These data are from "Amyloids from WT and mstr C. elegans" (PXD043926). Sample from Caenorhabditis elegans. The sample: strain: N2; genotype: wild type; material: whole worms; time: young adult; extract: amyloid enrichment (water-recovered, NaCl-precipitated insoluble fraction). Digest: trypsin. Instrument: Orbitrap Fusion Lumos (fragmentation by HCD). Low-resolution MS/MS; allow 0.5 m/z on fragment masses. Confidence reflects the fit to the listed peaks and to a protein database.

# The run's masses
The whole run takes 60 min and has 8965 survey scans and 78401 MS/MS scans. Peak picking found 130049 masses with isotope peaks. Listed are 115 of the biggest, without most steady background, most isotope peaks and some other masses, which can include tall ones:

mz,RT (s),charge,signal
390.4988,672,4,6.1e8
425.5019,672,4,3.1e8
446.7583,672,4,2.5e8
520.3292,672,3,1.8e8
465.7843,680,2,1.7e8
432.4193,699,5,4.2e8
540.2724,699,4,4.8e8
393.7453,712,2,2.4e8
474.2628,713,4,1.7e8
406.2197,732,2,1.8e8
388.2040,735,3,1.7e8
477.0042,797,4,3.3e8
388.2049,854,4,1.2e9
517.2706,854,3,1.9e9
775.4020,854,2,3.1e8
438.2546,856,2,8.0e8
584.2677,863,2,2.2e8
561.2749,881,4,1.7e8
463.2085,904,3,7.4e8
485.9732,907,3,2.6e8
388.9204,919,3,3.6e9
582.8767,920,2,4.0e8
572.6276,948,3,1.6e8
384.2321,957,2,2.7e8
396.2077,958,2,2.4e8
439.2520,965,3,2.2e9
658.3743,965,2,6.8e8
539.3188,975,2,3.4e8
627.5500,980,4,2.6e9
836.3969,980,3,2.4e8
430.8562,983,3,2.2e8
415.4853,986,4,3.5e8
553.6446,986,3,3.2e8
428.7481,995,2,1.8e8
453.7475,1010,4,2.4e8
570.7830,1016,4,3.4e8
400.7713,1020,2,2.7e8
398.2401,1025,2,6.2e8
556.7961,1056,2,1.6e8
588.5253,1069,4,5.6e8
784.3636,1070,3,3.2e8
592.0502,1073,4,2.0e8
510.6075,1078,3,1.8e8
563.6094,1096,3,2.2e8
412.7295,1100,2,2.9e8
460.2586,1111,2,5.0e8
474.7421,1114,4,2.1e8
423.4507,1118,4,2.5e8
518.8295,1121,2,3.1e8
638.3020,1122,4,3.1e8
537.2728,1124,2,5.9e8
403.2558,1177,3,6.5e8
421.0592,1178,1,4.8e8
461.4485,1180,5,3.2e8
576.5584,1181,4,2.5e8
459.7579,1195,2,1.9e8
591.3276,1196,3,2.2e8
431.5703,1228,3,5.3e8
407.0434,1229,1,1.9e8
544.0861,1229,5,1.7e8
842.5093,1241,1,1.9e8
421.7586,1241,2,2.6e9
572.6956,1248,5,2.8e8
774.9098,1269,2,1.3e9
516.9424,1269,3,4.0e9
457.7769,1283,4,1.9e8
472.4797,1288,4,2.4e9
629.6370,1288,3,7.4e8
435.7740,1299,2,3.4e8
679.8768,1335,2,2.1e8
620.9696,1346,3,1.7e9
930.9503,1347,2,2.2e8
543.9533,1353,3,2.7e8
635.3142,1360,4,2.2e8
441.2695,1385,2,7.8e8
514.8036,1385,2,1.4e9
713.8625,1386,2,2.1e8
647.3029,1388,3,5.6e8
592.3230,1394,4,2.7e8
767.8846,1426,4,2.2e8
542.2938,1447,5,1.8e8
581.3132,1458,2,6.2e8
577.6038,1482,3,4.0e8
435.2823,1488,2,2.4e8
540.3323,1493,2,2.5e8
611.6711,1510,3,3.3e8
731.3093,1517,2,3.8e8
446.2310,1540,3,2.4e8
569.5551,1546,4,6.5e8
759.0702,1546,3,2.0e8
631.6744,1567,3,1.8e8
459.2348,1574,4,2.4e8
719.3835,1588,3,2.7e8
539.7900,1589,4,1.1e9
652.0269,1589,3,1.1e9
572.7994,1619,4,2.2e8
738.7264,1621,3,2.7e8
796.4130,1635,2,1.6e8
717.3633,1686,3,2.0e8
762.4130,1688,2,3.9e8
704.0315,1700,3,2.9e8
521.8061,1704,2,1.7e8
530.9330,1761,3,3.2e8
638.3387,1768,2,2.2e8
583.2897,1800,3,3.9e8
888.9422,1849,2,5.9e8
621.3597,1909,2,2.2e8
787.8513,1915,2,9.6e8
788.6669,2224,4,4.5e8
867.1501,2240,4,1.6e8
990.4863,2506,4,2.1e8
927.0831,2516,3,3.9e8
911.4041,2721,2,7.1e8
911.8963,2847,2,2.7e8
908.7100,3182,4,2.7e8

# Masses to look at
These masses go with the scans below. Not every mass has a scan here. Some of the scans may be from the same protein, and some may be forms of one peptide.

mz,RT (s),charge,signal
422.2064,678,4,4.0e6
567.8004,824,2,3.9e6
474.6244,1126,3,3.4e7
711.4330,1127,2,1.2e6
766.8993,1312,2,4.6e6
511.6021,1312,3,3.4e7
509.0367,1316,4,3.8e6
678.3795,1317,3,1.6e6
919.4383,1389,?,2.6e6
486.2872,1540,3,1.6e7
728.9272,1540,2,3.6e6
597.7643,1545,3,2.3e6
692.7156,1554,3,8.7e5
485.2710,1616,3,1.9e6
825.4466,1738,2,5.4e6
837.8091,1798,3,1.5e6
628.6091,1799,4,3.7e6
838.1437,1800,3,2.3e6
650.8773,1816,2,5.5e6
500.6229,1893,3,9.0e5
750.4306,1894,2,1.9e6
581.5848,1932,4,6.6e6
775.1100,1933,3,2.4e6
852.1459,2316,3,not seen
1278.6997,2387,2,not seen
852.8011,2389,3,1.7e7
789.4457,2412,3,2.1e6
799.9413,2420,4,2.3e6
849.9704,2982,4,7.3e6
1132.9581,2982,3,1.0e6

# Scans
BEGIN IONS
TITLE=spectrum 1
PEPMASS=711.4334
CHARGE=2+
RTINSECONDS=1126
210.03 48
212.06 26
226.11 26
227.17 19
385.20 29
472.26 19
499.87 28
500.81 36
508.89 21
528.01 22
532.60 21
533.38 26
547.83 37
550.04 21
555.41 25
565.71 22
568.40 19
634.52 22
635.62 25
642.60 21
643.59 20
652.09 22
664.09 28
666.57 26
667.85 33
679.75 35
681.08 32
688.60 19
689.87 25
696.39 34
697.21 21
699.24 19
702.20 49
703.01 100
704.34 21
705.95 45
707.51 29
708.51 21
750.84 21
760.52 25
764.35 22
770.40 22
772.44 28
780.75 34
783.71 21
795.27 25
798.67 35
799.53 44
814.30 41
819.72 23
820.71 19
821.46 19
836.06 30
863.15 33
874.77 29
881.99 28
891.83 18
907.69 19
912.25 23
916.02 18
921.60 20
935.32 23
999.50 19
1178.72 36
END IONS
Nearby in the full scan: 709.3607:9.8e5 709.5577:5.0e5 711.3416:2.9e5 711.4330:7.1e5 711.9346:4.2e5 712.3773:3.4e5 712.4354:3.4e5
Putative IDs:
- SRVEVKAPGIIPR (strong)
Protein: ATP synthase subunit alpha, mitochondrial (atp-1, Q9XXK1)
Peak identities: 702.20: p-H2O^2 | 1178.72: y11 | 667.85: y12^2 | 385.20: y3 | 226.11: b2-H2O | 555.41: y5 | 770.40: b7 | 699.24: b6 | 472.26: b4

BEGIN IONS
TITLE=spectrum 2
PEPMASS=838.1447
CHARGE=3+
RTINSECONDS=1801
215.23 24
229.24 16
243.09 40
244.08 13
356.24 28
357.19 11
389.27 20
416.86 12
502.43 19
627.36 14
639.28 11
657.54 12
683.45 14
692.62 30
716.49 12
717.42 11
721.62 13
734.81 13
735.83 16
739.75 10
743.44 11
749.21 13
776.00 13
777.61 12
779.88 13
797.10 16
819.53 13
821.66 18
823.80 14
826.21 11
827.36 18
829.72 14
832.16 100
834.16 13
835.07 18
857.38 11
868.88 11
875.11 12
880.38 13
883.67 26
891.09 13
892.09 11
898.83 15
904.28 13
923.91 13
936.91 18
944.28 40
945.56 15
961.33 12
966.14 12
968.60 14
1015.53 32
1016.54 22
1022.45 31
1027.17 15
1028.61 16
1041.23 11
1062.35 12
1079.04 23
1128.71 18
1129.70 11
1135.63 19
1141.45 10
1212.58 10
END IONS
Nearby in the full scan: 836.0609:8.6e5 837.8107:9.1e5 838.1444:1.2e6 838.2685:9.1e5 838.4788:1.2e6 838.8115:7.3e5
Putative IDs:
- ELIIGDRQTGKTAIAIDTIINQK isolated at M+1 (moderate)
- ELIIGDRQ(deam)TGKTAIAIDTIINQK (very weak)
Protein: ATP synthase subunit alpha, mitochondrial (atp-1, Q9XXK1)
Peak identities (best match): 243.09: b2 | 944.28: y8 | 1015.53: y9 | 1022.45: y19^2 | 692.62: b13^2 | 356.24: b3 | 215.23: a2 | 1079.04: y20^2 | 1016.54: y9 iso1 | 389.27: y3 | 1135.63: y21^2 | 502.43: y4 | 1128.71: y10 | 898.83: b17^2 | 749.21: b14^2 | 1062.35: b20^2 | 716.49: y6 | 743.44: y14^2 | 1129.70: y10 iso1

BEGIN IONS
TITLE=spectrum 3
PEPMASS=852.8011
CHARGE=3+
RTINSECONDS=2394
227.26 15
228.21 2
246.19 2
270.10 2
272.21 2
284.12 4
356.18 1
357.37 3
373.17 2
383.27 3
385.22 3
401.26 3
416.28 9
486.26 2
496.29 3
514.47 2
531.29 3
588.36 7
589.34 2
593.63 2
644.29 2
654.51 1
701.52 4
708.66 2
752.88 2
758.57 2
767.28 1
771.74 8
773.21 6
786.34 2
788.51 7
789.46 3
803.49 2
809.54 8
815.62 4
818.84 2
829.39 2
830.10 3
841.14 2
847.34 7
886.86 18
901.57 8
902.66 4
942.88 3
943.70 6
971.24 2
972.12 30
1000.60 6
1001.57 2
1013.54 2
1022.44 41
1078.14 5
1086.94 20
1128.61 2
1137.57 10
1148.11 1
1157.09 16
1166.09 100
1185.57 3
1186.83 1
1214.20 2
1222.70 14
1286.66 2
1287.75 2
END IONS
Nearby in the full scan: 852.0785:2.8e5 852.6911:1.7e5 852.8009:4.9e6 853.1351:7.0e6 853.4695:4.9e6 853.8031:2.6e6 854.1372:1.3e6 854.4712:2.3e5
Putative IDs:
- ILGTETGINLEETGKVLSIGDGIAR (very strong)
Protein: ATP synthase subunit alpha, mitochondrial (atp-1, Q9XXK1)
Peak identities: 1166.09: y23^2 | 1022.44: y20^2 | 1086.94: y21^2 | 886.86: y17^2 | 1157.09: y23-NH3^2 or y23-H2O^2 | 227.26: b2 | 1137.57: y22^2 | 416.28: y4 | 901.57: y9 | 788.51: y8 | 588.36: y6 | 1000.60: y10 | 773.21: y15^2 | 701.52: y7 | 284.12: b3 | 902.66: y9 iso1 | 385.22: b4 | 496.29: b5-H2O | 789.46: y8 iso1 | 531.29: y5 | 1286.66: y13 | 1001.57: y10 iso1 | 708.66: y14^2 | 1287.75: y13 iso1 | 589.34: y6 iso1

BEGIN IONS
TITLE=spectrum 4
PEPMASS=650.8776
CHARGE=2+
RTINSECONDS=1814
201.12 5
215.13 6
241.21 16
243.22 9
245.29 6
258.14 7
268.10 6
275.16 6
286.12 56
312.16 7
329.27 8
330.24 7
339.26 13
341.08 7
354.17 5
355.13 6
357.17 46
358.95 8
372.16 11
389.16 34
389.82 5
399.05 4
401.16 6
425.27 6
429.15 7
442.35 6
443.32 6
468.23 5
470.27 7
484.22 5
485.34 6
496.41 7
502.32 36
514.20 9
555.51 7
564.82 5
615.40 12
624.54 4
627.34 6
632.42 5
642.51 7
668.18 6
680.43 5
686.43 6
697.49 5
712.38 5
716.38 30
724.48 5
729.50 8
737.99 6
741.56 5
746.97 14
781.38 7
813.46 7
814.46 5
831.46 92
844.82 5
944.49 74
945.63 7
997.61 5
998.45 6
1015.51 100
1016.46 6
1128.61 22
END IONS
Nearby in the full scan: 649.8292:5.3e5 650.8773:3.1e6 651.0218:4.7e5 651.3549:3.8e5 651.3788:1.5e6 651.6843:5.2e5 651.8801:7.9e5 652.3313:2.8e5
Putative IDs:
- TAIAIDTIINQK (very strong)
Protein: ATP synthase subunit alpha, mitochondrial (atp-1, Q9XXK1)
Peak identities: 1015.51: y9 | 831.46: y7 | 944.49: y8 | 286.12: b3 | 357.17: b4 | 502.32: y4 | 389.16: y3 | 716.38: y6 | 1128.61: y10 | 339.26: b4-H2O | 615.40: y5 | 372.16: y3-NH3 | 329.27: a4 | 813.46: y7-H2O | 470.27: b5 | 781.38: b8-H2O | 945.63: y8 iso1 | 268.10: b3-H2O | 686.43: b7 | 1016.46: y9 iso1 | 442.35: a5 | 275.16: y2 | 484.22: y4-H2O | 564.82: y10^2 | 997.61: y9-H2O

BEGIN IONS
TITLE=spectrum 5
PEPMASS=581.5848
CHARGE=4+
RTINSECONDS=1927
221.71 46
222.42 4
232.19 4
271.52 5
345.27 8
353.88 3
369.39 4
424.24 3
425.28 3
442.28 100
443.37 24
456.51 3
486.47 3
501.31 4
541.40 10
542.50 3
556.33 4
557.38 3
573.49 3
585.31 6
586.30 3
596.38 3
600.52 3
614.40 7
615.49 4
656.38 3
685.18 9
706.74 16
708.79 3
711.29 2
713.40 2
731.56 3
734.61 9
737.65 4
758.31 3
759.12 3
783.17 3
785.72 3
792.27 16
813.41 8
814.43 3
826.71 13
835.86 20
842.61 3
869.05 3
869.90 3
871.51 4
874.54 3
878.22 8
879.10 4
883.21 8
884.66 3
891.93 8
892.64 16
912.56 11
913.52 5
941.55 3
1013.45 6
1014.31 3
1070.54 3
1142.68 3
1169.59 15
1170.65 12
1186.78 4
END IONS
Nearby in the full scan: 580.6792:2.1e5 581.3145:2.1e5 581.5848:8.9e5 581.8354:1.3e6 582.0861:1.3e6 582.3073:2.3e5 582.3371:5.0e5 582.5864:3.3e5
Putative IDs:
- LSVREPMVTGVKAVDSLVPIGR (very strong)
Protein: ATP synthase subunit alpha, mitochondrial (atp-1, Q9XXK1)
Peak identities: 442.28: y4 | 221.71: y4^2 | 443.37: y4 iso1 | 835.86: b16^2 | 706.74: y14^2 | 792.27: b15^2 | 1169.59: b11 | 826.71: b16-H2O^2 | 1170.65: b11 iso1 | 912.56: b8 | 541.40: y5 | 734.61: b14^2 | 685.18: b13^2 | 813.41: b7 | 345.27: y3 | 1013.45: b9 | 913.52: b8 iso1 | 232.19: y2 | 424.24: y4-H2O | 1070.54: b10 | 542.50: y5 iso1 | 814.43: b7 iso1 | 941.55: b18^2 | 1014.31: b9 iso1

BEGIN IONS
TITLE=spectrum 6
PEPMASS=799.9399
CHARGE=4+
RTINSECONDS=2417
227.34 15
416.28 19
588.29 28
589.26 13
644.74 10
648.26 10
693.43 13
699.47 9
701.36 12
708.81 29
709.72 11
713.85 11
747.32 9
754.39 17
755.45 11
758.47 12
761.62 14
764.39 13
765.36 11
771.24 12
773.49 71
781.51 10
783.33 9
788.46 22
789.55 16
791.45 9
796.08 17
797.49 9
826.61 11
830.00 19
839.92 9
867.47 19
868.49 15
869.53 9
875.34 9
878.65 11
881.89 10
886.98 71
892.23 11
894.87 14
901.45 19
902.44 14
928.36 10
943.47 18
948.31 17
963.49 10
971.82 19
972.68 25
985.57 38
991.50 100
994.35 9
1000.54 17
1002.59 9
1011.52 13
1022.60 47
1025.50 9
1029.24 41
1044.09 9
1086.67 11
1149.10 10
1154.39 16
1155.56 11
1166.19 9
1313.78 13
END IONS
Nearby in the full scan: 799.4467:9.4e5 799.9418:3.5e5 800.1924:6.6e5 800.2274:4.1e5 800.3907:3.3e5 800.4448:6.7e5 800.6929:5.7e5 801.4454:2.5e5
Relative to scan 3, the neutral mass is about 640.35 Da heavier. The peaks in common include scan 3's y4, y6, y7, y8, y9, y10 and y21^2. Shifted by that mass: scan 3's b2 to 867.47 (b7 here), b4 to 1025.50 (b9 here).
Putative IDs:
- ILEERILGTETGINLEETGKVLSIGDGIAR (very strong)
Protein: ATP synthase subunit alpha, mitochondrial (atp-1, Q9XXK1)
Peak identities: 588.29: y6 | 788.46: y8 | 416.28: y4 | 971.82: y19^2 | 901.45: y9 | 867.47: b7 | 943.47: y18^2 | 1000.54: y10 | 754.39: b6 | 589.26: y6 iso1 | 701.36: y7 | 1086.67: y21^2 | 1149.10: b21^2 | 1025.50: b9

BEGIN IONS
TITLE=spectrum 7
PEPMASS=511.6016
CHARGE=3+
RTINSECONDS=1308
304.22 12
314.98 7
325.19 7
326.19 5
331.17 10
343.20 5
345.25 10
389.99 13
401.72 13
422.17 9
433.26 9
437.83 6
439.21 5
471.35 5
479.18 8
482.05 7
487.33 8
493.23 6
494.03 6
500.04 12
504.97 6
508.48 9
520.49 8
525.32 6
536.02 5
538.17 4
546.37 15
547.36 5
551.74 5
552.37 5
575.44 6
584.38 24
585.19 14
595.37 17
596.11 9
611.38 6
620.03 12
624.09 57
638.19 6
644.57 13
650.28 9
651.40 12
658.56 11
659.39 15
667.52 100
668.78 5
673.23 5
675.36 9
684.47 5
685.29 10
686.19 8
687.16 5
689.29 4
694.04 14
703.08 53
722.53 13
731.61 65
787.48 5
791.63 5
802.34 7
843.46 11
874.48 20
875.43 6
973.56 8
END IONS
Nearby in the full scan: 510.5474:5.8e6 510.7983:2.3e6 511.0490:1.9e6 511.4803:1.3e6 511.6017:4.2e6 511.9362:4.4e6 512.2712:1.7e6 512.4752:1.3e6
Putative IDs:
- AGASGSEVSKILEER (very strong)
Protein: ATP synthase subunit alpha, mitochondrial (atp-1, Q9XXK1)
Peak identities: 667.52: y12^2 | 731.61: y14^2 | 624.09: y11^2 | 703.08: y13^2 | 874.48: b10 or y7 | 595.37: y10^2 | 546.37: y4 | 659.39: y5 or b8 | 694.04: y13-H2O^2 | 722.53: y14-H2O^2 | 304.22: y2 | 658.56: y12-H2O^2 | 433.26: y3 | 487.33: y8^2 | 973.56: y8 | 547.36: y4 iso1 | 787.48: y6

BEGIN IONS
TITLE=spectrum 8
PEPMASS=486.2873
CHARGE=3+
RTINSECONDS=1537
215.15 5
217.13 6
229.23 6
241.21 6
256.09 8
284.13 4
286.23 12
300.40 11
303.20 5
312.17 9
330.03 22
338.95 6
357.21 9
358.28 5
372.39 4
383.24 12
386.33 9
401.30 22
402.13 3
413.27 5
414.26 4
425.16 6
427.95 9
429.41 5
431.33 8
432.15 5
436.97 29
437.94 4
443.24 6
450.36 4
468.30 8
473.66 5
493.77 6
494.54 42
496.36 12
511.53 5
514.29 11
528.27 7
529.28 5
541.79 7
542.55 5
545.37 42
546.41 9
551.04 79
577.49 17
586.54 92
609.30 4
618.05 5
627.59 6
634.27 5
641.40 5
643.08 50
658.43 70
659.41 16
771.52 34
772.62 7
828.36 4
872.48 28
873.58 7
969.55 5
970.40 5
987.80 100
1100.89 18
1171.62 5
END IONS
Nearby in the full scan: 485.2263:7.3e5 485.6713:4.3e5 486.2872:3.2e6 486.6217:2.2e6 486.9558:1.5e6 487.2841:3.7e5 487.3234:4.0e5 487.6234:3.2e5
Against scan 4, the neutral mass is about 156.10 Da heavier. Shared peaks include scan 4's b3 and b4. Shifted by that mass: scan 4's y2 to 431.33 (y3 here), y3 to 545.37 (y4 here), y4 to 658.43 (y5 here), y5 to 771.52 (y6 here), y6 to 872.48 (y7 here).
Putative IDs:
- TAIAIDTIINQKR (very strong)
Protein: ATP synthase subunit alpha, mitochondrial (atp-1, Q9XXK1)
Peak identities: 586.54: y10^2 | 551.04: y9^2 | 658.43: y5 | 643.08: y11^2 | 545.37: y4 | 494.54: y8^2 | 771.52: y6 | 436.97: y7^2 | 872.48: y7 | 330.03: y8^3 or y5^2 | 577.49: y10-H2O^2 | 659.41: y5 iso1 | 286.23: b3 | 514.29: b10^2 | 427.95: y7-H2O^2 | 357.21: b4 | 546.41: y4 iso1 | 386.33: y6^2 | 431.33: y3 | 772.62: y6 iso1 | 873.58: y7 iso1 | 969.55: y8-H2O | 1171.62: y10 | 641.40: y5-NH3 | 413.27: y3-H2O | 303.20: y2

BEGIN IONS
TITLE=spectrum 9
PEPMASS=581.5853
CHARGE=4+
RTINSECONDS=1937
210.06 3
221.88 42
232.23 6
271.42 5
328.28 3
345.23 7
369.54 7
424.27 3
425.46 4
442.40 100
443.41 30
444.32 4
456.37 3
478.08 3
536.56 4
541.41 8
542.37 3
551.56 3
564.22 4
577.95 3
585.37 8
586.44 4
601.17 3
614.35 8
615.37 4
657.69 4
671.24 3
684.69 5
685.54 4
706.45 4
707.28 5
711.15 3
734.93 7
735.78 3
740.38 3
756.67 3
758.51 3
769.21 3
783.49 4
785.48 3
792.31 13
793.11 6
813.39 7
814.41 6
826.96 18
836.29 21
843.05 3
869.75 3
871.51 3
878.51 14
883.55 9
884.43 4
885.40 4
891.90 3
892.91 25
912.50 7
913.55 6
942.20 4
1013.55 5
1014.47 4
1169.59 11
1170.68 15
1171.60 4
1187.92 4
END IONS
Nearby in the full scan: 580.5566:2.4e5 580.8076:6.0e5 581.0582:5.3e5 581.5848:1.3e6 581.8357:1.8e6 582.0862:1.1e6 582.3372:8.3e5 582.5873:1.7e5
The same precursor as scan 5 and at about the same time. Recurring here: that scan's b11, b15^2, y2, y3, y4, y4^2, y5 and y14^2.
Putative IDs:
- LSVREPMVTGVKAVDSLVPIGR (very strong)
Protein: ATP synthase subunit alpha, mitochondrial (atp-1, Q9XXK1)
Peak identities: 442.40: y4 | 221.88: y4^2 | 443.41: y4 iso1 | 792.31: b15^2 | 1169.59: b11 | 541.41: y5 | 345.23: y3 | 813.39: b7 | 912.50: b8 | 232.23: y2 | 1013.55: b9 | 706.45: y14^2 | 542.37: y5 iso1 | 424.27: y4-H2O | 456.37: b4 | 577.95: y11^2

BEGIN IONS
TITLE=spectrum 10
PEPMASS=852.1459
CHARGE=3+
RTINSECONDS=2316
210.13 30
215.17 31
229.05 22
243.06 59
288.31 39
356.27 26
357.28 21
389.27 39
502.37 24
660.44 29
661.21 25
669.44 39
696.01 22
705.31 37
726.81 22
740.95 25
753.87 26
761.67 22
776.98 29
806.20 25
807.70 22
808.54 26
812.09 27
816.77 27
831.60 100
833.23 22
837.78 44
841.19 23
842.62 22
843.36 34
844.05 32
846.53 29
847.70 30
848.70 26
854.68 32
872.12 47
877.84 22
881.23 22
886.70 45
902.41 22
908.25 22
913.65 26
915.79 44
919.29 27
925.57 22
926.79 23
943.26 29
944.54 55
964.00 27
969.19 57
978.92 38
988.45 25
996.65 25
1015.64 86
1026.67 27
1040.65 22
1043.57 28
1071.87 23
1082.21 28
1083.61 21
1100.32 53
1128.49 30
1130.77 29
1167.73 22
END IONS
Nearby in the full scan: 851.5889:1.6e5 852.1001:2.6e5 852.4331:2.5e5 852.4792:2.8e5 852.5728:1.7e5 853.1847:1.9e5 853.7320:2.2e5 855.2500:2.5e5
Relative to scan 4, this peptide measures about 1253.68 Da heavier. Recurring here: scan 4's y3, y4, y7, y8, y9 and y10.
Putative IDs:
- ELIIGDRQTGK(carb)TAIAIDTIINQK (strong)
Protein: ATP synthase subunit alpha, mitochondrial (atp-1, Q9XXK1)
Peak identities: 831.60: y7 | 1015.64: y9 | 243.06: b2 | 944.54: y8 | 1100.32: y20^2 | 669.44: b12-H2O^2 | 389.27: y3 | 215.17: a2 | 1128.49: y10 | 846.53: p-H2O^3 | 1043.57: y19^2 | 1026.67: b9 | 356.27: b3 | 806.20: b15^2 | 502.37: y4 | 925.57: b8 | 761.67: b14-H2O^2 | 1083.61: b10 or b20^2

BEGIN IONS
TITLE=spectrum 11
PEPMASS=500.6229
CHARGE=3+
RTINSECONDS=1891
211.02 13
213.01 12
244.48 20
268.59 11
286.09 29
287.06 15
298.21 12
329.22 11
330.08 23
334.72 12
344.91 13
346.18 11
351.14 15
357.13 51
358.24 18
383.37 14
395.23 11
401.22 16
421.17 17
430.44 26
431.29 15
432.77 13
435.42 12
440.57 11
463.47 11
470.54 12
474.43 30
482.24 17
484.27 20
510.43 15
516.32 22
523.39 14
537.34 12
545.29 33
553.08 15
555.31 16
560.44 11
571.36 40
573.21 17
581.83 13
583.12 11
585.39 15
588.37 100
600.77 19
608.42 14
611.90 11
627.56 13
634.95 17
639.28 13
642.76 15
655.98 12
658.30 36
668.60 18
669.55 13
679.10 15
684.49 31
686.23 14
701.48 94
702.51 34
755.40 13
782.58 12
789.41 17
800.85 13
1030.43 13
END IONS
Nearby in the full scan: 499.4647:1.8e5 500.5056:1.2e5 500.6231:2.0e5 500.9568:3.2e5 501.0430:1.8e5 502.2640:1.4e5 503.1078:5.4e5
Against scan 8, the neutral mass is about 43.01 Da heavier. Shared peaks include that scan's b3 and b4. Shifted by that mass: scan 8's y2 to 346.18, y3 to 474.43, y4 to 588.37, y5 to 701.48.
Putative IDs:
- TAIAIDTIINQK(carb)R (strong)
Protein: ATP synthase subunit alpha, mitochondrial (atp-1, Q9XXK1)
Peak identities: 588.37: y4 | 701.48: y5 | 357.13: b4 | 571.36: y4-NH3 | 702.51: y5 iso1 | 684.49: y5-NH3 | 474.43: y3 | 286.09: b3 | 358.24: b4 iso1 | 585.39: b6 | 1030.43: y8 | 346.18: y2 | 329.22: y2-NH3 or a4

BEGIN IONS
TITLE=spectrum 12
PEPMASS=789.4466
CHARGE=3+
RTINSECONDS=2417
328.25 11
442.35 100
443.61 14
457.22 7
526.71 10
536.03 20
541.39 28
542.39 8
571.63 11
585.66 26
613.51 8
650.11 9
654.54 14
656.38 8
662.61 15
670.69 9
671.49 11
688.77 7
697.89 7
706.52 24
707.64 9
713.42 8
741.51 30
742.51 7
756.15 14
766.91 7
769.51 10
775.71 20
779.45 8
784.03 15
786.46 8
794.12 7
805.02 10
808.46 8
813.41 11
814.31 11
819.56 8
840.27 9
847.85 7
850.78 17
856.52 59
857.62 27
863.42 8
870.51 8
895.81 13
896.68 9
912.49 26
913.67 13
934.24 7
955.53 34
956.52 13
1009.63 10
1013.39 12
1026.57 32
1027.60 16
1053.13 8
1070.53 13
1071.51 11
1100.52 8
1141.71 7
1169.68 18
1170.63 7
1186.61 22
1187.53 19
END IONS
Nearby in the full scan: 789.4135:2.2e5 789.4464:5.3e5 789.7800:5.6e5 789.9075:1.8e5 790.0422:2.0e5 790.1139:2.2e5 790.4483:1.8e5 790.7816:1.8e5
Relative to scan 9, the neutral mass is about 43.01 Da heavier. The peaks in common include that scan's b8, b11, y4 and y5.
Putative IDs:
- LSVREPMVTGVK(carb)AVDSLVPIGR (strong)
Protein: ATP synthase subunit alpha, mitochondrial (atp-1, Q9XXK1)
Peak identities: 442.35: y4 | 856.52: y8 | 955.53: y9 | 1026.57: y10 | 741.51: y7 | 541.39: y5 | 857.62: y8 iso1 | 912.49: b8 | 585.66: b11^2 | 706.52: b13^2 | 536.03: b10^2 | 1169.68: b11 | 1027.60: y10 iso1 | 654.54: y6 | 756.15: b14^2 | 1070.53: b10 | 956.52: y9 iso1 | 1071.51: b10 iso1 | 813.41: b7 or b15^2 | 1009.63: y10-NH3 | 542.39: y5 iso1 | 742.51: y7 iso1 | 1170.63: b11 iso1

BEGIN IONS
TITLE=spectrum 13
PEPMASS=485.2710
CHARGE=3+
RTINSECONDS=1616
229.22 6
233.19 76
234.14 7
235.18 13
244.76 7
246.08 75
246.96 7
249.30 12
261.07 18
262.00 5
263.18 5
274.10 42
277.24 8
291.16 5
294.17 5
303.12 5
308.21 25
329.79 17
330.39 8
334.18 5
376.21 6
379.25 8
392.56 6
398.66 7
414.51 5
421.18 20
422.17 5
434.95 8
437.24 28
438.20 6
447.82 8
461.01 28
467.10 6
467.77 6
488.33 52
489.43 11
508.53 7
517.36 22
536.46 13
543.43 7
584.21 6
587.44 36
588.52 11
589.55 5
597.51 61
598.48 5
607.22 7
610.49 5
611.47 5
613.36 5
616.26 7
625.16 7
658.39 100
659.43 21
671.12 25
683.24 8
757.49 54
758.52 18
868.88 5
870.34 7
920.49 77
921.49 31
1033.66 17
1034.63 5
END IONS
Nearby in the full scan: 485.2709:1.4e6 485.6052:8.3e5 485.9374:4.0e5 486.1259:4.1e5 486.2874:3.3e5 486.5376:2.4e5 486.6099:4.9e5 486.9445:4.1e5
Putative IDs:
- LFC(cam)IYVAVGQKR (very strong)
Protein: ATP synthase subunit alpha, mitochondrial (atp-1, Q9XXK1)
Peak identities: 658.39: y6 | 920.49: y8 | 233.19: a2 | 597.51: y10^2 | 757.49: y7 | 488.33: y4 | 587.44: y5 | 921.49: y8 iso1 | 461.01: y8^2 | 671.12: y11^2 | 517.36: y9^2 | 659.43: y6 iso1 | 421.18: b3 | 261.07: b2 | 758.52: y7 iso1 | 1033.66: y9 | 329.79: y6^2 | 588.52: y5 iso1 | 489.43: y4 iso1 | 379.25: y7^2 | 244.76: y4^2 | 1034.63: y9 iso1 | 422.17: b3 iso1 | 294.17: y5^2

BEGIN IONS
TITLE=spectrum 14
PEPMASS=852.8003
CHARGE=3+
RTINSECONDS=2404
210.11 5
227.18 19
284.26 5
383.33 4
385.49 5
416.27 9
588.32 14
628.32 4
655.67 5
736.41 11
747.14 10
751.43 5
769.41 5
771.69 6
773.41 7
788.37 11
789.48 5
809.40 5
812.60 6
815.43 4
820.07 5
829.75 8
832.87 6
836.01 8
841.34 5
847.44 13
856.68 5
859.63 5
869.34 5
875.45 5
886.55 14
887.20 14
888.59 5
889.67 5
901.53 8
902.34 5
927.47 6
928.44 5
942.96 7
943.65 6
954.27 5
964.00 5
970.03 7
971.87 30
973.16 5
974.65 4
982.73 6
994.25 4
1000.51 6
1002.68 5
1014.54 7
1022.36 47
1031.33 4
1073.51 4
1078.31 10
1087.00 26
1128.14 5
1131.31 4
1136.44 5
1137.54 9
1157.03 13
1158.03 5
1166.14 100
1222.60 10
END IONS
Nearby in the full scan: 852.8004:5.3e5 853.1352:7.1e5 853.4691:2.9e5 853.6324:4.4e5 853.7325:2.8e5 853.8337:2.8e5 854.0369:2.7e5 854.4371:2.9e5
The same precursor as scan 3 and at about the same time. Recurring here: that scan's y6, y8, y9, y10, y17^2, y20^2, y21^2 and y22^2.
Putative IDs:
- ILGTETGINLEETGKVLSIGDGIAR (very strong)
Protein: ATP synthase subunit alpha, mitochondrial (atp-1, Q9XXK1)
Peak identities: 1022.36: y20^2 | 971.87: y19^2 | 1087.00: y21^2 | 227.18: b2 | 588.32: y6 | 886.55: y17^2 | 1157.03: y23-NH3^2 or y23-H2O^2 | 788.37: y8 | 1222.60: y24^2 | 416.27: y4 | 1137.54: y22^2 | 901.53: y9 | 942.96: y18^2 | 1000.51: y10 | 284.26: b3 | 789.48: y8 iso1 | 902.34: y9 iso1

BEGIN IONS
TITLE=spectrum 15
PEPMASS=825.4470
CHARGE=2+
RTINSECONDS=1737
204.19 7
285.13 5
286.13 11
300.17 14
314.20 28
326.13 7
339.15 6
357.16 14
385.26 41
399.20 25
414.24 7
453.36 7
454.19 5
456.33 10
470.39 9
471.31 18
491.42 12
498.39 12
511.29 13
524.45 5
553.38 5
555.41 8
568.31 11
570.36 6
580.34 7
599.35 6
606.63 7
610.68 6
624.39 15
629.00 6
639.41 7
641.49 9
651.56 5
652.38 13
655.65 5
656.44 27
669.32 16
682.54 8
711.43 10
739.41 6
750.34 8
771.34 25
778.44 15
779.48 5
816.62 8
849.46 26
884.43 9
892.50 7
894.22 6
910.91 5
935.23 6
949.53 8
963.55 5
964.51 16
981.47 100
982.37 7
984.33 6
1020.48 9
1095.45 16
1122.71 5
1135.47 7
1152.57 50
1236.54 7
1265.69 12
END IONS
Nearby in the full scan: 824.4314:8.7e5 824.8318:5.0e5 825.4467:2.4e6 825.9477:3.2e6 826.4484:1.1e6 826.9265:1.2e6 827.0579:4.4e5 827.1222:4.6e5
Putative IDs:
- VVDALGNPIDGKGPIAN (very strong)
Protein: ATP synthase subunit alpha, mitochondrial (atp-1, Q9XXK1)
Peak identities: 981.47: y10 | 1152.57: y12 | 385.26: b4 | 314.20: b3 | 656.44: y7 | 771.34: y8 | 471.31: y5 | 669.32: b7 | 964.51: y10-NH3 | 1095.45: y11 | 624.39: y13-H2O^2 | 357.16: a4 | 300.17: y3-NH3 | 652.38: b7-NH3 | 491.42: y10^2 | 498.39: b5 | 1265.69: y13 | 286.13: a3 | 470.39: a5 | 884.43: y9 | 555.41: b6 | 816.62: p-H2O^2 | 982.37: y10 iso1 | 204.19: y2 | 639.41: y7-NH3 | 414.24: y4 | 1236.54: b13 | 599.35: y6 | 963.55: y10-H2O

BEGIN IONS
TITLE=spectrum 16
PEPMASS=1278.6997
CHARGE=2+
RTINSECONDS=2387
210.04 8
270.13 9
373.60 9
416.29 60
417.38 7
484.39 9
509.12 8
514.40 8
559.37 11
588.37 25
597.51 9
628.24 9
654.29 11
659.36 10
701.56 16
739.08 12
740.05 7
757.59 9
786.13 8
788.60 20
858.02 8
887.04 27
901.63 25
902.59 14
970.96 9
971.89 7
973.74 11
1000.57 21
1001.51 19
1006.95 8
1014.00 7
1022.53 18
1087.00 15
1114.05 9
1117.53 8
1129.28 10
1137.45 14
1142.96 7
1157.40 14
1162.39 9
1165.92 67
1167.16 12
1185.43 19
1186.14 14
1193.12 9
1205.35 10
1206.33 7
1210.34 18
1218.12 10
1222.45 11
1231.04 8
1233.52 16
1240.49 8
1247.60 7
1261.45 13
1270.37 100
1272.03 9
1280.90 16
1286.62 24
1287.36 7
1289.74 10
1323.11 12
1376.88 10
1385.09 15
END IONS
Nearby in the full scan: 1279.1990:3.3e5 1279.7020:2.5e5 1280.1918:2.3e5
The same neutral mass as scan 3, in a different charge state and at about the same time. The peaks in common include scan 3's y6, y7, y8, y9, y10, y13, y22^2 and y23^2.
Putative IDs:
- ILGTETGINLEETGKVLSIGDGIAR (very strong)
Protein: ATP synthase subunit alpha, mitochondrial (atp-1, Q9XXK1)
Peak identities: 1165.92: y23^2 | 416.29: y4 | 901.63: y9 | 588.37: y6 | 1286.62: y13 | 1000.57: y10 | 788.60: y8 | 701.56: y7 | 1137.45: y22^2 | 902.59: y9 iso1 | 1222.45: y24^2 | 654.29: b7-H2O | 757.59: a8 | 597.51: b6-H2O | 417.38: y4 iso1

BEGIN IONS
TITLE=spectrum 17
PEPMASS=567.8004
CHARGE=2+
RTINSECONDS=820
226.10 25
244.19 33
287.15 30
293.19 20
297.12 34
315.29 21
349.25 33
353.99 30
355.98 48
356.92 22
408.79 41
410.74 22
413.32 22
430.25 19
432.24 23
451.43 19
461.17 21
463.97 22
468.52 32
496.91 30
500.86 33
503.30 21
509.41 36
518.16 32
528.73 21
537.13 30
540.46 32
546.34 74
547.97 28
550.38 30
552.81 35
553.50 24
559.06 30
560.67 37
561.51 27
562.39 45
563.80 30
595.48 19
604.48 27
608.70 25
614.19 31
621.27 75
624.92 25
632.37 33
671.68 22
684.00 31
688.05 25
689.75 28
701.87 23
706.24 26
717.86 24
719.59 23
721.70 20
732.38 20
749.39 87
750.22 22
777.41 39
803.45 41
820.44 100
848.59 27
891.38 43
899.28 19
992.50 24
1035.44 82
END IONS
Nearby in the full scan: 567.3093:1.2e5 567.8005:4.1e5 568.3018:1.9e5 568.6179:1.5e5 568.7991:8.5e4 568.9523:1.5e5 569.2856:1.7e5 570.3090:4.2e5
Putative IDs:
- VGSAAQTK(carb)AMK (moderate)
Protein: ATP synthase subunit alpha, mitochondrial (atp-1, Q9XXK1), if the peptide is right
Peak identities: 820.44: y7 | 749.39: y6 | 1035.44: y10 | 621.27: y5 | 891.38: y8 | 297.12: b4-H2O | 244.19: b3 | 349.25: y3 | 518.16: y10^2 | 559.06: p-H2O^2 | 226.10: b3-H2O | 750.22: y6 iso1 | 410.74: y7^2 | 503.30: y4-NH3 | 315.29: b4 | 732.38: y6-NH3

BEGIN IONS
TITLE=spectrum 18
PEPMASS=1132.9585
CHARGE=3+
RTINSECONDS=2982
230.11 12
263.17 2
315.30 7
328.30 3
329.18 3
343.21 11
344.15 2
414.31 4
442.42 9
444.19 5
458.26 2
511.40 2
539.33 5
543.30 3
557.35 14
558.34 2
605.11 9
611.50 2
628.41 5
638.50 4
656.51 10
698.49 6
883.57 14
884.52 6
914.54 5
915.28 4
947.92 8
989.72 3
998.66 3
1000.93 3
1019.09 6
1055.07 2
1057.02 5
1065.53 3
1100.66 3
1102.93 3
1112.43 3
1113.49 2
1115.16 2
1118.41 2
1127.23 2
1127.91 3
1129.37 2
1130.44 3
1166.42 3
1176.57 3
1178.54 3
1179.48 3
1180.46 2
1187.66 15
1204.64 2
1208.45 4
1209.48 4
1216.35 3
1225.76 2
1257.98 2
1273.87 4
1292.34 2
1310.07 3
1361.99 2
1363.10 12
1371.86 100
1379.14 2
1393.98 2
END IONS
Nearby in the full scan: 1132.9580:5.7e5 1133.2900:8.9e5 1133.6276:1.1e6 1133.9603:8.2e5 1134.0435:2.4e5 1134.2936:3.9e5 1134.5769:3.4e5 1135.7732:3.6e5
Putative IDs:
- TGAIVDVPVGDGLLGRVVDALGNPIDGKGPIANAR (strong)
Protein: ATP synthase subunit alpha, mitochondrial (atp-1, Q9XXK1)
Peak identities: 1187.66: y24^2 | 557.35: b6 | 883.57: y9 | 230.11: b3 | 343.21: b4 | 656.51: b7 | 605.11: y12^2 | 442.42: b5 or y9^2 | 698.49: y7 | 884.52: y9 iso1 | 539.33: b6-H2O | 638.50: b7-H2O | 998.66: y10 | 558.34: b6 iso1 | 1257.98: b26^2

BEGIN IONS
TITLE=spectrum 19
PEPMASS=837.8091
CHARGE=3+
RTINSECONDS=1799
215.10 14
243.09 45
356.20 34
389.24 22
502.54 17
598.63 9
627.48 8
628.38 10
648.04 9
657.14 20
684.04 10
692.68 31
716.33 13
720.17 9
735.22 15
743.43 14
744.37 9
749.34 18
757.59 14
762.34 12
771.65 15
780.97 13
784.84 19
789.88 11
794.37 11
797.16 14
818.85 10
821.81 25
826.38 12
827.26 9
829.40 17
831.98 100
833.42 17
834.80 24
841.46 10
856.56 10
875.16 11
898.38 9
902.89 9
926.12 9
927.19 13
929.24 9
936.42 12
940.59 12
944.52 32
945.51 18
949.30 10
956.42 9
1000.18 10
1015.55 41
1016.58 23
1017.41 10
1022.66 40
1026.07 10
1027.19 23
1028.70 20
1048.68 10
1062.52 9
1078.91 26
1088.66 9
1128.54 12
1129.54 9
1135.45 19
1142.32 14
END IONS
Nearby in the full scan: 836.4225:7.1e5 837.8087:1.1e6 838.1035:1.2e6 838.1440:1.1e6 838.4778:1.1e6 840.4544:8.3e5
Relative to scan 10, this peptide measures about 43.01 Da lighter. Shared peaks include scan 10's b2, b3, y3, y8, y9 and y10. Moved by the same mass, divided by the ion's charge: that scan's y20^2 to 1078.91.
Putative IDs:
- ELIIGDRQTGKTAIAIDTIINQK (very strong)
Protein: ATP synthase subunit alpha, mitochondrial (atp-1, Q9XXK1)
Peak identities: 243.09: b2 | 1015.55: y9 | 356.20: b3 | 944.52: y8 | 692.68: b13^2 | 1078.91: y20^2 | 1016.58: y9 iso1 | 389.24: y3 | 1135.45: y21^2 | 945.51: y8 iso1 | 215.10: a2 | 743.43: y14^2 | 716.33: y6 | 1128.54: y10 | 949.30: b18^2 | 841.46: b16^2 | 1129.54: y10 iso1

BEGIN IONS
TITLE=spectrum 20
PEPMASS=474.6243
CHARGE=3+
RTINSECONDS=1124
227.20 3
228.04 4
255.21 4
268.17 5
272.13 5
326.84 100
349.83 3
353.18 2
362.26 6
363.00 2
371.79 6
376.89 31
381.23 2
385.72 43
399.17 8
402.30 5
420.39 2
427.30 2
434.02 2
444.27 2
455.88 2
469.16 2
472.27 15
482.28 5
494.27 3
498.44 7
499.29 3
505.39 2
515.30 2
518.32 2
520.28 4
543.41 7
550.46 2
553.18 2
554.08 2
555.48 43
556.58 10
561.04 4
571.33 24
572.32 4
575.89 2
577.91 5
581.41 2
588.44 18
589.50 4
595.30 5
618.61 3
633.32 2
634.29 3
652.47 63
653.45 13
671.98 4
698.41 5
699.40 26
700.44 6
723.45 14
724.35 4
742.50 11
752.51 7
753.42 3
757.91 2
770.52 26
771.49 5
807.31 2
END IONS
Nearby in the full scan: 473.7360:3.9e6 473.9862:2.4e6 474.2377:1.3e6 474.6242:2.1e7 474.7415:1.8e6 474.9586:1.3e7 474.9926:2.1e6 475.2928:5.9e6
The same neutral mass as scan 1, in a different charge state and at about the same time. Shared peaks include scan 1's b4, b6, b7 and y5.
Putative IDs:
- SRVEVKAPGIIPR (very strong)
Protein: ATP synthase subunit alpha, mitochondrial (atp-1, Q9XXK1)
Peak identities: 326.84: y6^2 | 652.47: y6 | 385.72: b7^2 | 555.48: y5 | 376.89: b7-H2O^2 | 699.40: b6 | 770.52: b7 | 571.33: b5 | 472.27: b4 | 723.45: y7 | 653.45: y6 iso1 | 742.50: a7 | 556.58: y5 iso1 | 752.51: b7-H2O | 498.44: y4 | 362.26: y7^2 | 700.44: b6 iso1 | 771.49: b7 iso1 | 272.13: y2 | 572.32: b5 iso1 | 255.21: y2-NH3 | 724.35: y7 iso1 | 753.42: b7-H2O iso1 | 227.20: b2-NH3

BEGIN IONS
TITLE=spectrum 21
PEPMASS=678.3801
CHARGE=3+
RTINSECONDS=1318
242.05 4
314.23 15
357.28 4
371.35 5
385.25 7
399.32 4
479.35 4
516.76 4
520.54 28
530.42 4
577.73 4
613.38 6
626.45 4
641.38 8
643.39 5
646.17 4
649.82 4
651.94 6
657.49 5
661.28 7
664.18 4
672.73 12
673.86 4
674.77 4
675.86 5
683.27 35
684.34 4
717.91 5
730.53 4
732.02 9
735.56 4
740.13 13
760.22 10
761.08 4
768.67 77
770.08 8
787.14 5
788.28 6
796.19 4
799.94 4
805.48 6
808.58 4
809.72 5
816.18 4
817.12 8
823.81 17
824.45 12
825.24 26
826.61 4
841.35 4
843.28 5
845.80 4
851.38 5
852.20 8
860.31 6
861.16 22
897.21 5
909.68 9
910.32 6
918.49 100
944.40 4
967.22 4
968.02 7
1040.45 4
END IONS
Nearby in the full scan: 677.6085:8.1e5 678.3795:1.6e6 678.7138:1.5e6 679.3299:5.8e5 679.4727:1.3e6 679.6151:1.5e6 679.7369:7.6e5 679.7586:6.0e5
Putative IDs:
- VVDALGNPIDGKGPIANARR (very strong)
Protein: ATP synthase subunit alpha, mitochondrial (atp-1, Q9XXK1)
Peak identities: 918.49: y18^2 | 768.67: y15^2 | 683.27: y13^2 | 520.54: y10^2 | 825.24: y16^2 | 314.23: b3 or y2-NH3 | 740.13: y14^2 | 672.73: p-H2O^3 | 641.38: a7

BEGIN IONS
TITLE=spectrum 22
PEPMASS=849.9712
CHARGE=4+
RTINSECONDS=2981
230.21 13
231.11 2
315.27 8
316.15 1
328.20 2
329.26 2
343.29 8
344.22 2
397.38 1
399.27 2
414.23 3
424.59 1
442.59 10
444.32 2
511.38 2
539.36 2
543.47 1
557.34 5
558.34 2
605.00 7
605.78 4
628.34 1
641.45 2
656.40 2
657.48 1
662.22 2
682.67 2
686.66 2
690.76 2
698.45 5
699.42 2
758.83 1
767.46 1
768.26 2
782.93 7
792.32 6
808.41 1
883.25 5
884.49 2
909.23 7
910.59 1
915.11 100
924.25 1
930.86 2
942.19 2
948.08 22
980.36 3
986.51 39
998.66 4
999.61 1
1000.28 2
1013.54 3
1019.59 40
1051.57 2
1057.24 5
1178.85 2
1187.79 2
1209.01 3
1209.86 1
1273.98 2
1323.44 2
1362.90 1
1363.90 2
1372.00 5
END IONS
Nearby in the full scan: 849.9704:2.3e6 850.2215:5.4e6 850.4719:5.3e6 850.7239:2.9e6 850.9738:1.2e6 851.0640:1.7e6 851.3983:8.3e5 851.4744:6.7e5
The same neutral mass as scan 18, in a different charge state and at about the same time. The peaks in common include that scan's b3, b6, b7, y7, y10 and y12^2.
Putative IDs:
- TGAIVDVPVGDGLLGRVVDALGNPIDGKGPIANAR (very strong)
Protein: ATP synthase subunit alpha, mitochondrial (atp-1, Q9XXK1)
Peak identities: 230.21: b3 | 442.59: y9^2 | 315.27: a4 | 605.00: y12^2 | 698.45: y7 | 557.34: b6 | 998.66: y10 | 699.42: y7 iso1 | 641.45: y6 | 656.40: b7 | 558.34: b6 iso1 | 999.61: y10 iso1 | 657.48: b7 iso1

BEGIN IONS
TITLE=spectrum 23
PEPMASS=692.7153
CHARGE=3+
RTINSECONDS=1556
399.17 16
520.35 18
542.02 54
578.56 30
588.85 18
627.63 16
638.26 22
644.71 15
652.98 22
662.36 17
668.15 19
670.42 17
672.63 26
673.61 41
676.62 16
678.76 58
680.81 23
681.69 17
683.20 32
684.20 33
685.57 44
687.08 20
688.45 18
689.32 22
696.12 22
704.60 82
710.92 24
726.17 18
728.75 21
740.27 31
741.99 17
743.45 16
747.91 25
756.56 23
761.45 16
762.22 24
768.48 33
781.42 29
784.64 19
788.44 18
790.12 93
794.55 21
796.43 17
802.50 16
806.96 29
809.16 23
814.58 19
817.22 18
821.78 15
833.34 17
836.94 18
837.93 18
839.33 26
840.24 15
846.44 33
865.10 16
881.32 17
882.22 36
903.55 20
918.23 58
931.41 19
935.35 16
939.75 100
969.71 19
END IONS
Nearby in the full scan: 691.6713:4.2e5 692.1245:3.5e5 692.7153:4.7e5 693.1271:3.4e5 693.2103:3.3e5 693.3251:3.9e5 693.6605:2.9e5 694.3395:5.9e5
Against scan 21, the neutral mass is about 43.01 Da heavier. Shifted by that mass, divided by the ion's charge: scan 21's y10^2 to 542.02, y13^2 to 704.60, y14^2 to 761.45, y15^2 to 790.12, y16^2 to 846.44.
Putative IDs:
- VVDALGNPIDGK(carb)GPIANARR (moderate)
Protein: ATP synthase subunit alpha, mitochondrial (atp-1, Q9XXK1), if the peptide is right
Peak identities: 939.75: y18^2 | 790.12: y15^2 | 704.60: y13^2 | 542.02: y10^2 | 882.22: y17^2 | 846.44: y16^2 | 761.45: y14^2

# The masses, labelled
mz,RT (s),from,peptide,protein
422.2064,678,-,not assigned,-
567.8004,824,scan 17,VGSAAQTK(carb)AMK (uncertain),"atp-1, if the peptide is right"
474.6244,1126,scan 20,SRVEVKAPGIIPR,atp-1
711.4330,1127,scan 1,SRVEVKAPGIIPR,atp-1
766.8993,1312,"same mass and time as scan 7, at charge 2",AGASGSEVSKILEER,atp-1
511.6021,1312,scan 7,AGASGSEVSKILEER,atp-1
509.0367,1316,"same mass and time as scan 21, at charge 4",VVDALGNPIDGKGPIANARR,atp-1
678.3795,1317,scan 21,VVDALGNPIDGKGPIANARR,atp-1
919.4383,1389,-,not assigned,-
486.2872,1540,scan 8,TAIAIDTIINQKR,atp-1
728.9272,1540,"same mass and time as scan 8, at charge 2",TAIAIDTIINQKR,atp-1
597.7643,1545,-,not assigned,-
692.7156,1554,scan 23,VVDALGNPIDGK(carb)GPIANARR (uncertain),"atp-1, if the peptide is right"
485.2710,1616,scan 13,LFC(cam)IYVAVGQKR,atp-1
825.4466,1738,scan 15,VVDALGNPIDGKGPIAN,atp-1
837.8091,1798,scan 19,ELIIGDRQTGKTAIAIDTIINQK,atp-1
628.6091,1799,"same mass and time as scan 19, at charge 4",ELIIGDRQTGKTAIAIDTIINQK,atp-1
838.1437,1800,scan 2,ELIIGDRQTGKTAIAIDTIINQK isolated at M+1 (uncertain),atp-1
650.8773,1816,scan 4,TAIAIDTIINQK,atp-1
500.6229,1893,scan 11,TAIAIDTIINQK(carb)R,atp-1
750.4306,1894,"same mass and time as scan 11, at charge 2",TAIAIDTIINQK(carb)R,atp-1
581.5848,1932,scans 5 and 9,LSVREPMVTGVKAVDSLVPIGR,atp-1
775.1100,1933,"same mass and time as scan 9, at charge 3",LSVREPMVTGVKAVDSLVPIGR,atp-1
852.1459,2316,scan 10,ELIIGDRQTGK(carb)TAIAIDTIINQK,atp-1
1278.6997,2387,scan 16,ILGTETGINLEETGKVLSIGDGIAR,atp-1
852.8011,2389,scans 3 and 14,ILGTETGINLEETGKVLSIGDGIAR,atp-1
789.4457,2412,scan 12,LSVREPMVTGVK(carb)AVDSLVPIGR,atp-1
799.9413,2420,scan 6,ILEERILGTETGINLEETGKVLSIGDGIAR,atp-1
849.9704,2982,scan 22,TGAIVDVPVGDGLLGRVVDALGNPIDGKGPIANAR,atp-1
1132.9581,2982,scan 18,TGAIVDVPVGDGLLGRVVDALGNPIDGKGPIANAR,atp-1

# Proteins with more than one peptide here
- Scans 1, 2, 3, 4, 5, 6, 7, 8, 9, 10, 11, 12, 13, 14, 15, 16, 18, 19, 20, 21 and 22: 12 peptides of ATP synthase subunit alpha, mitochondrial (atp-1, Q9XXK1). These scans cover residues 29-68, 119-189, 193-216 and 227-238 of its 538 residues. Scans 17 and 23 may belong here too.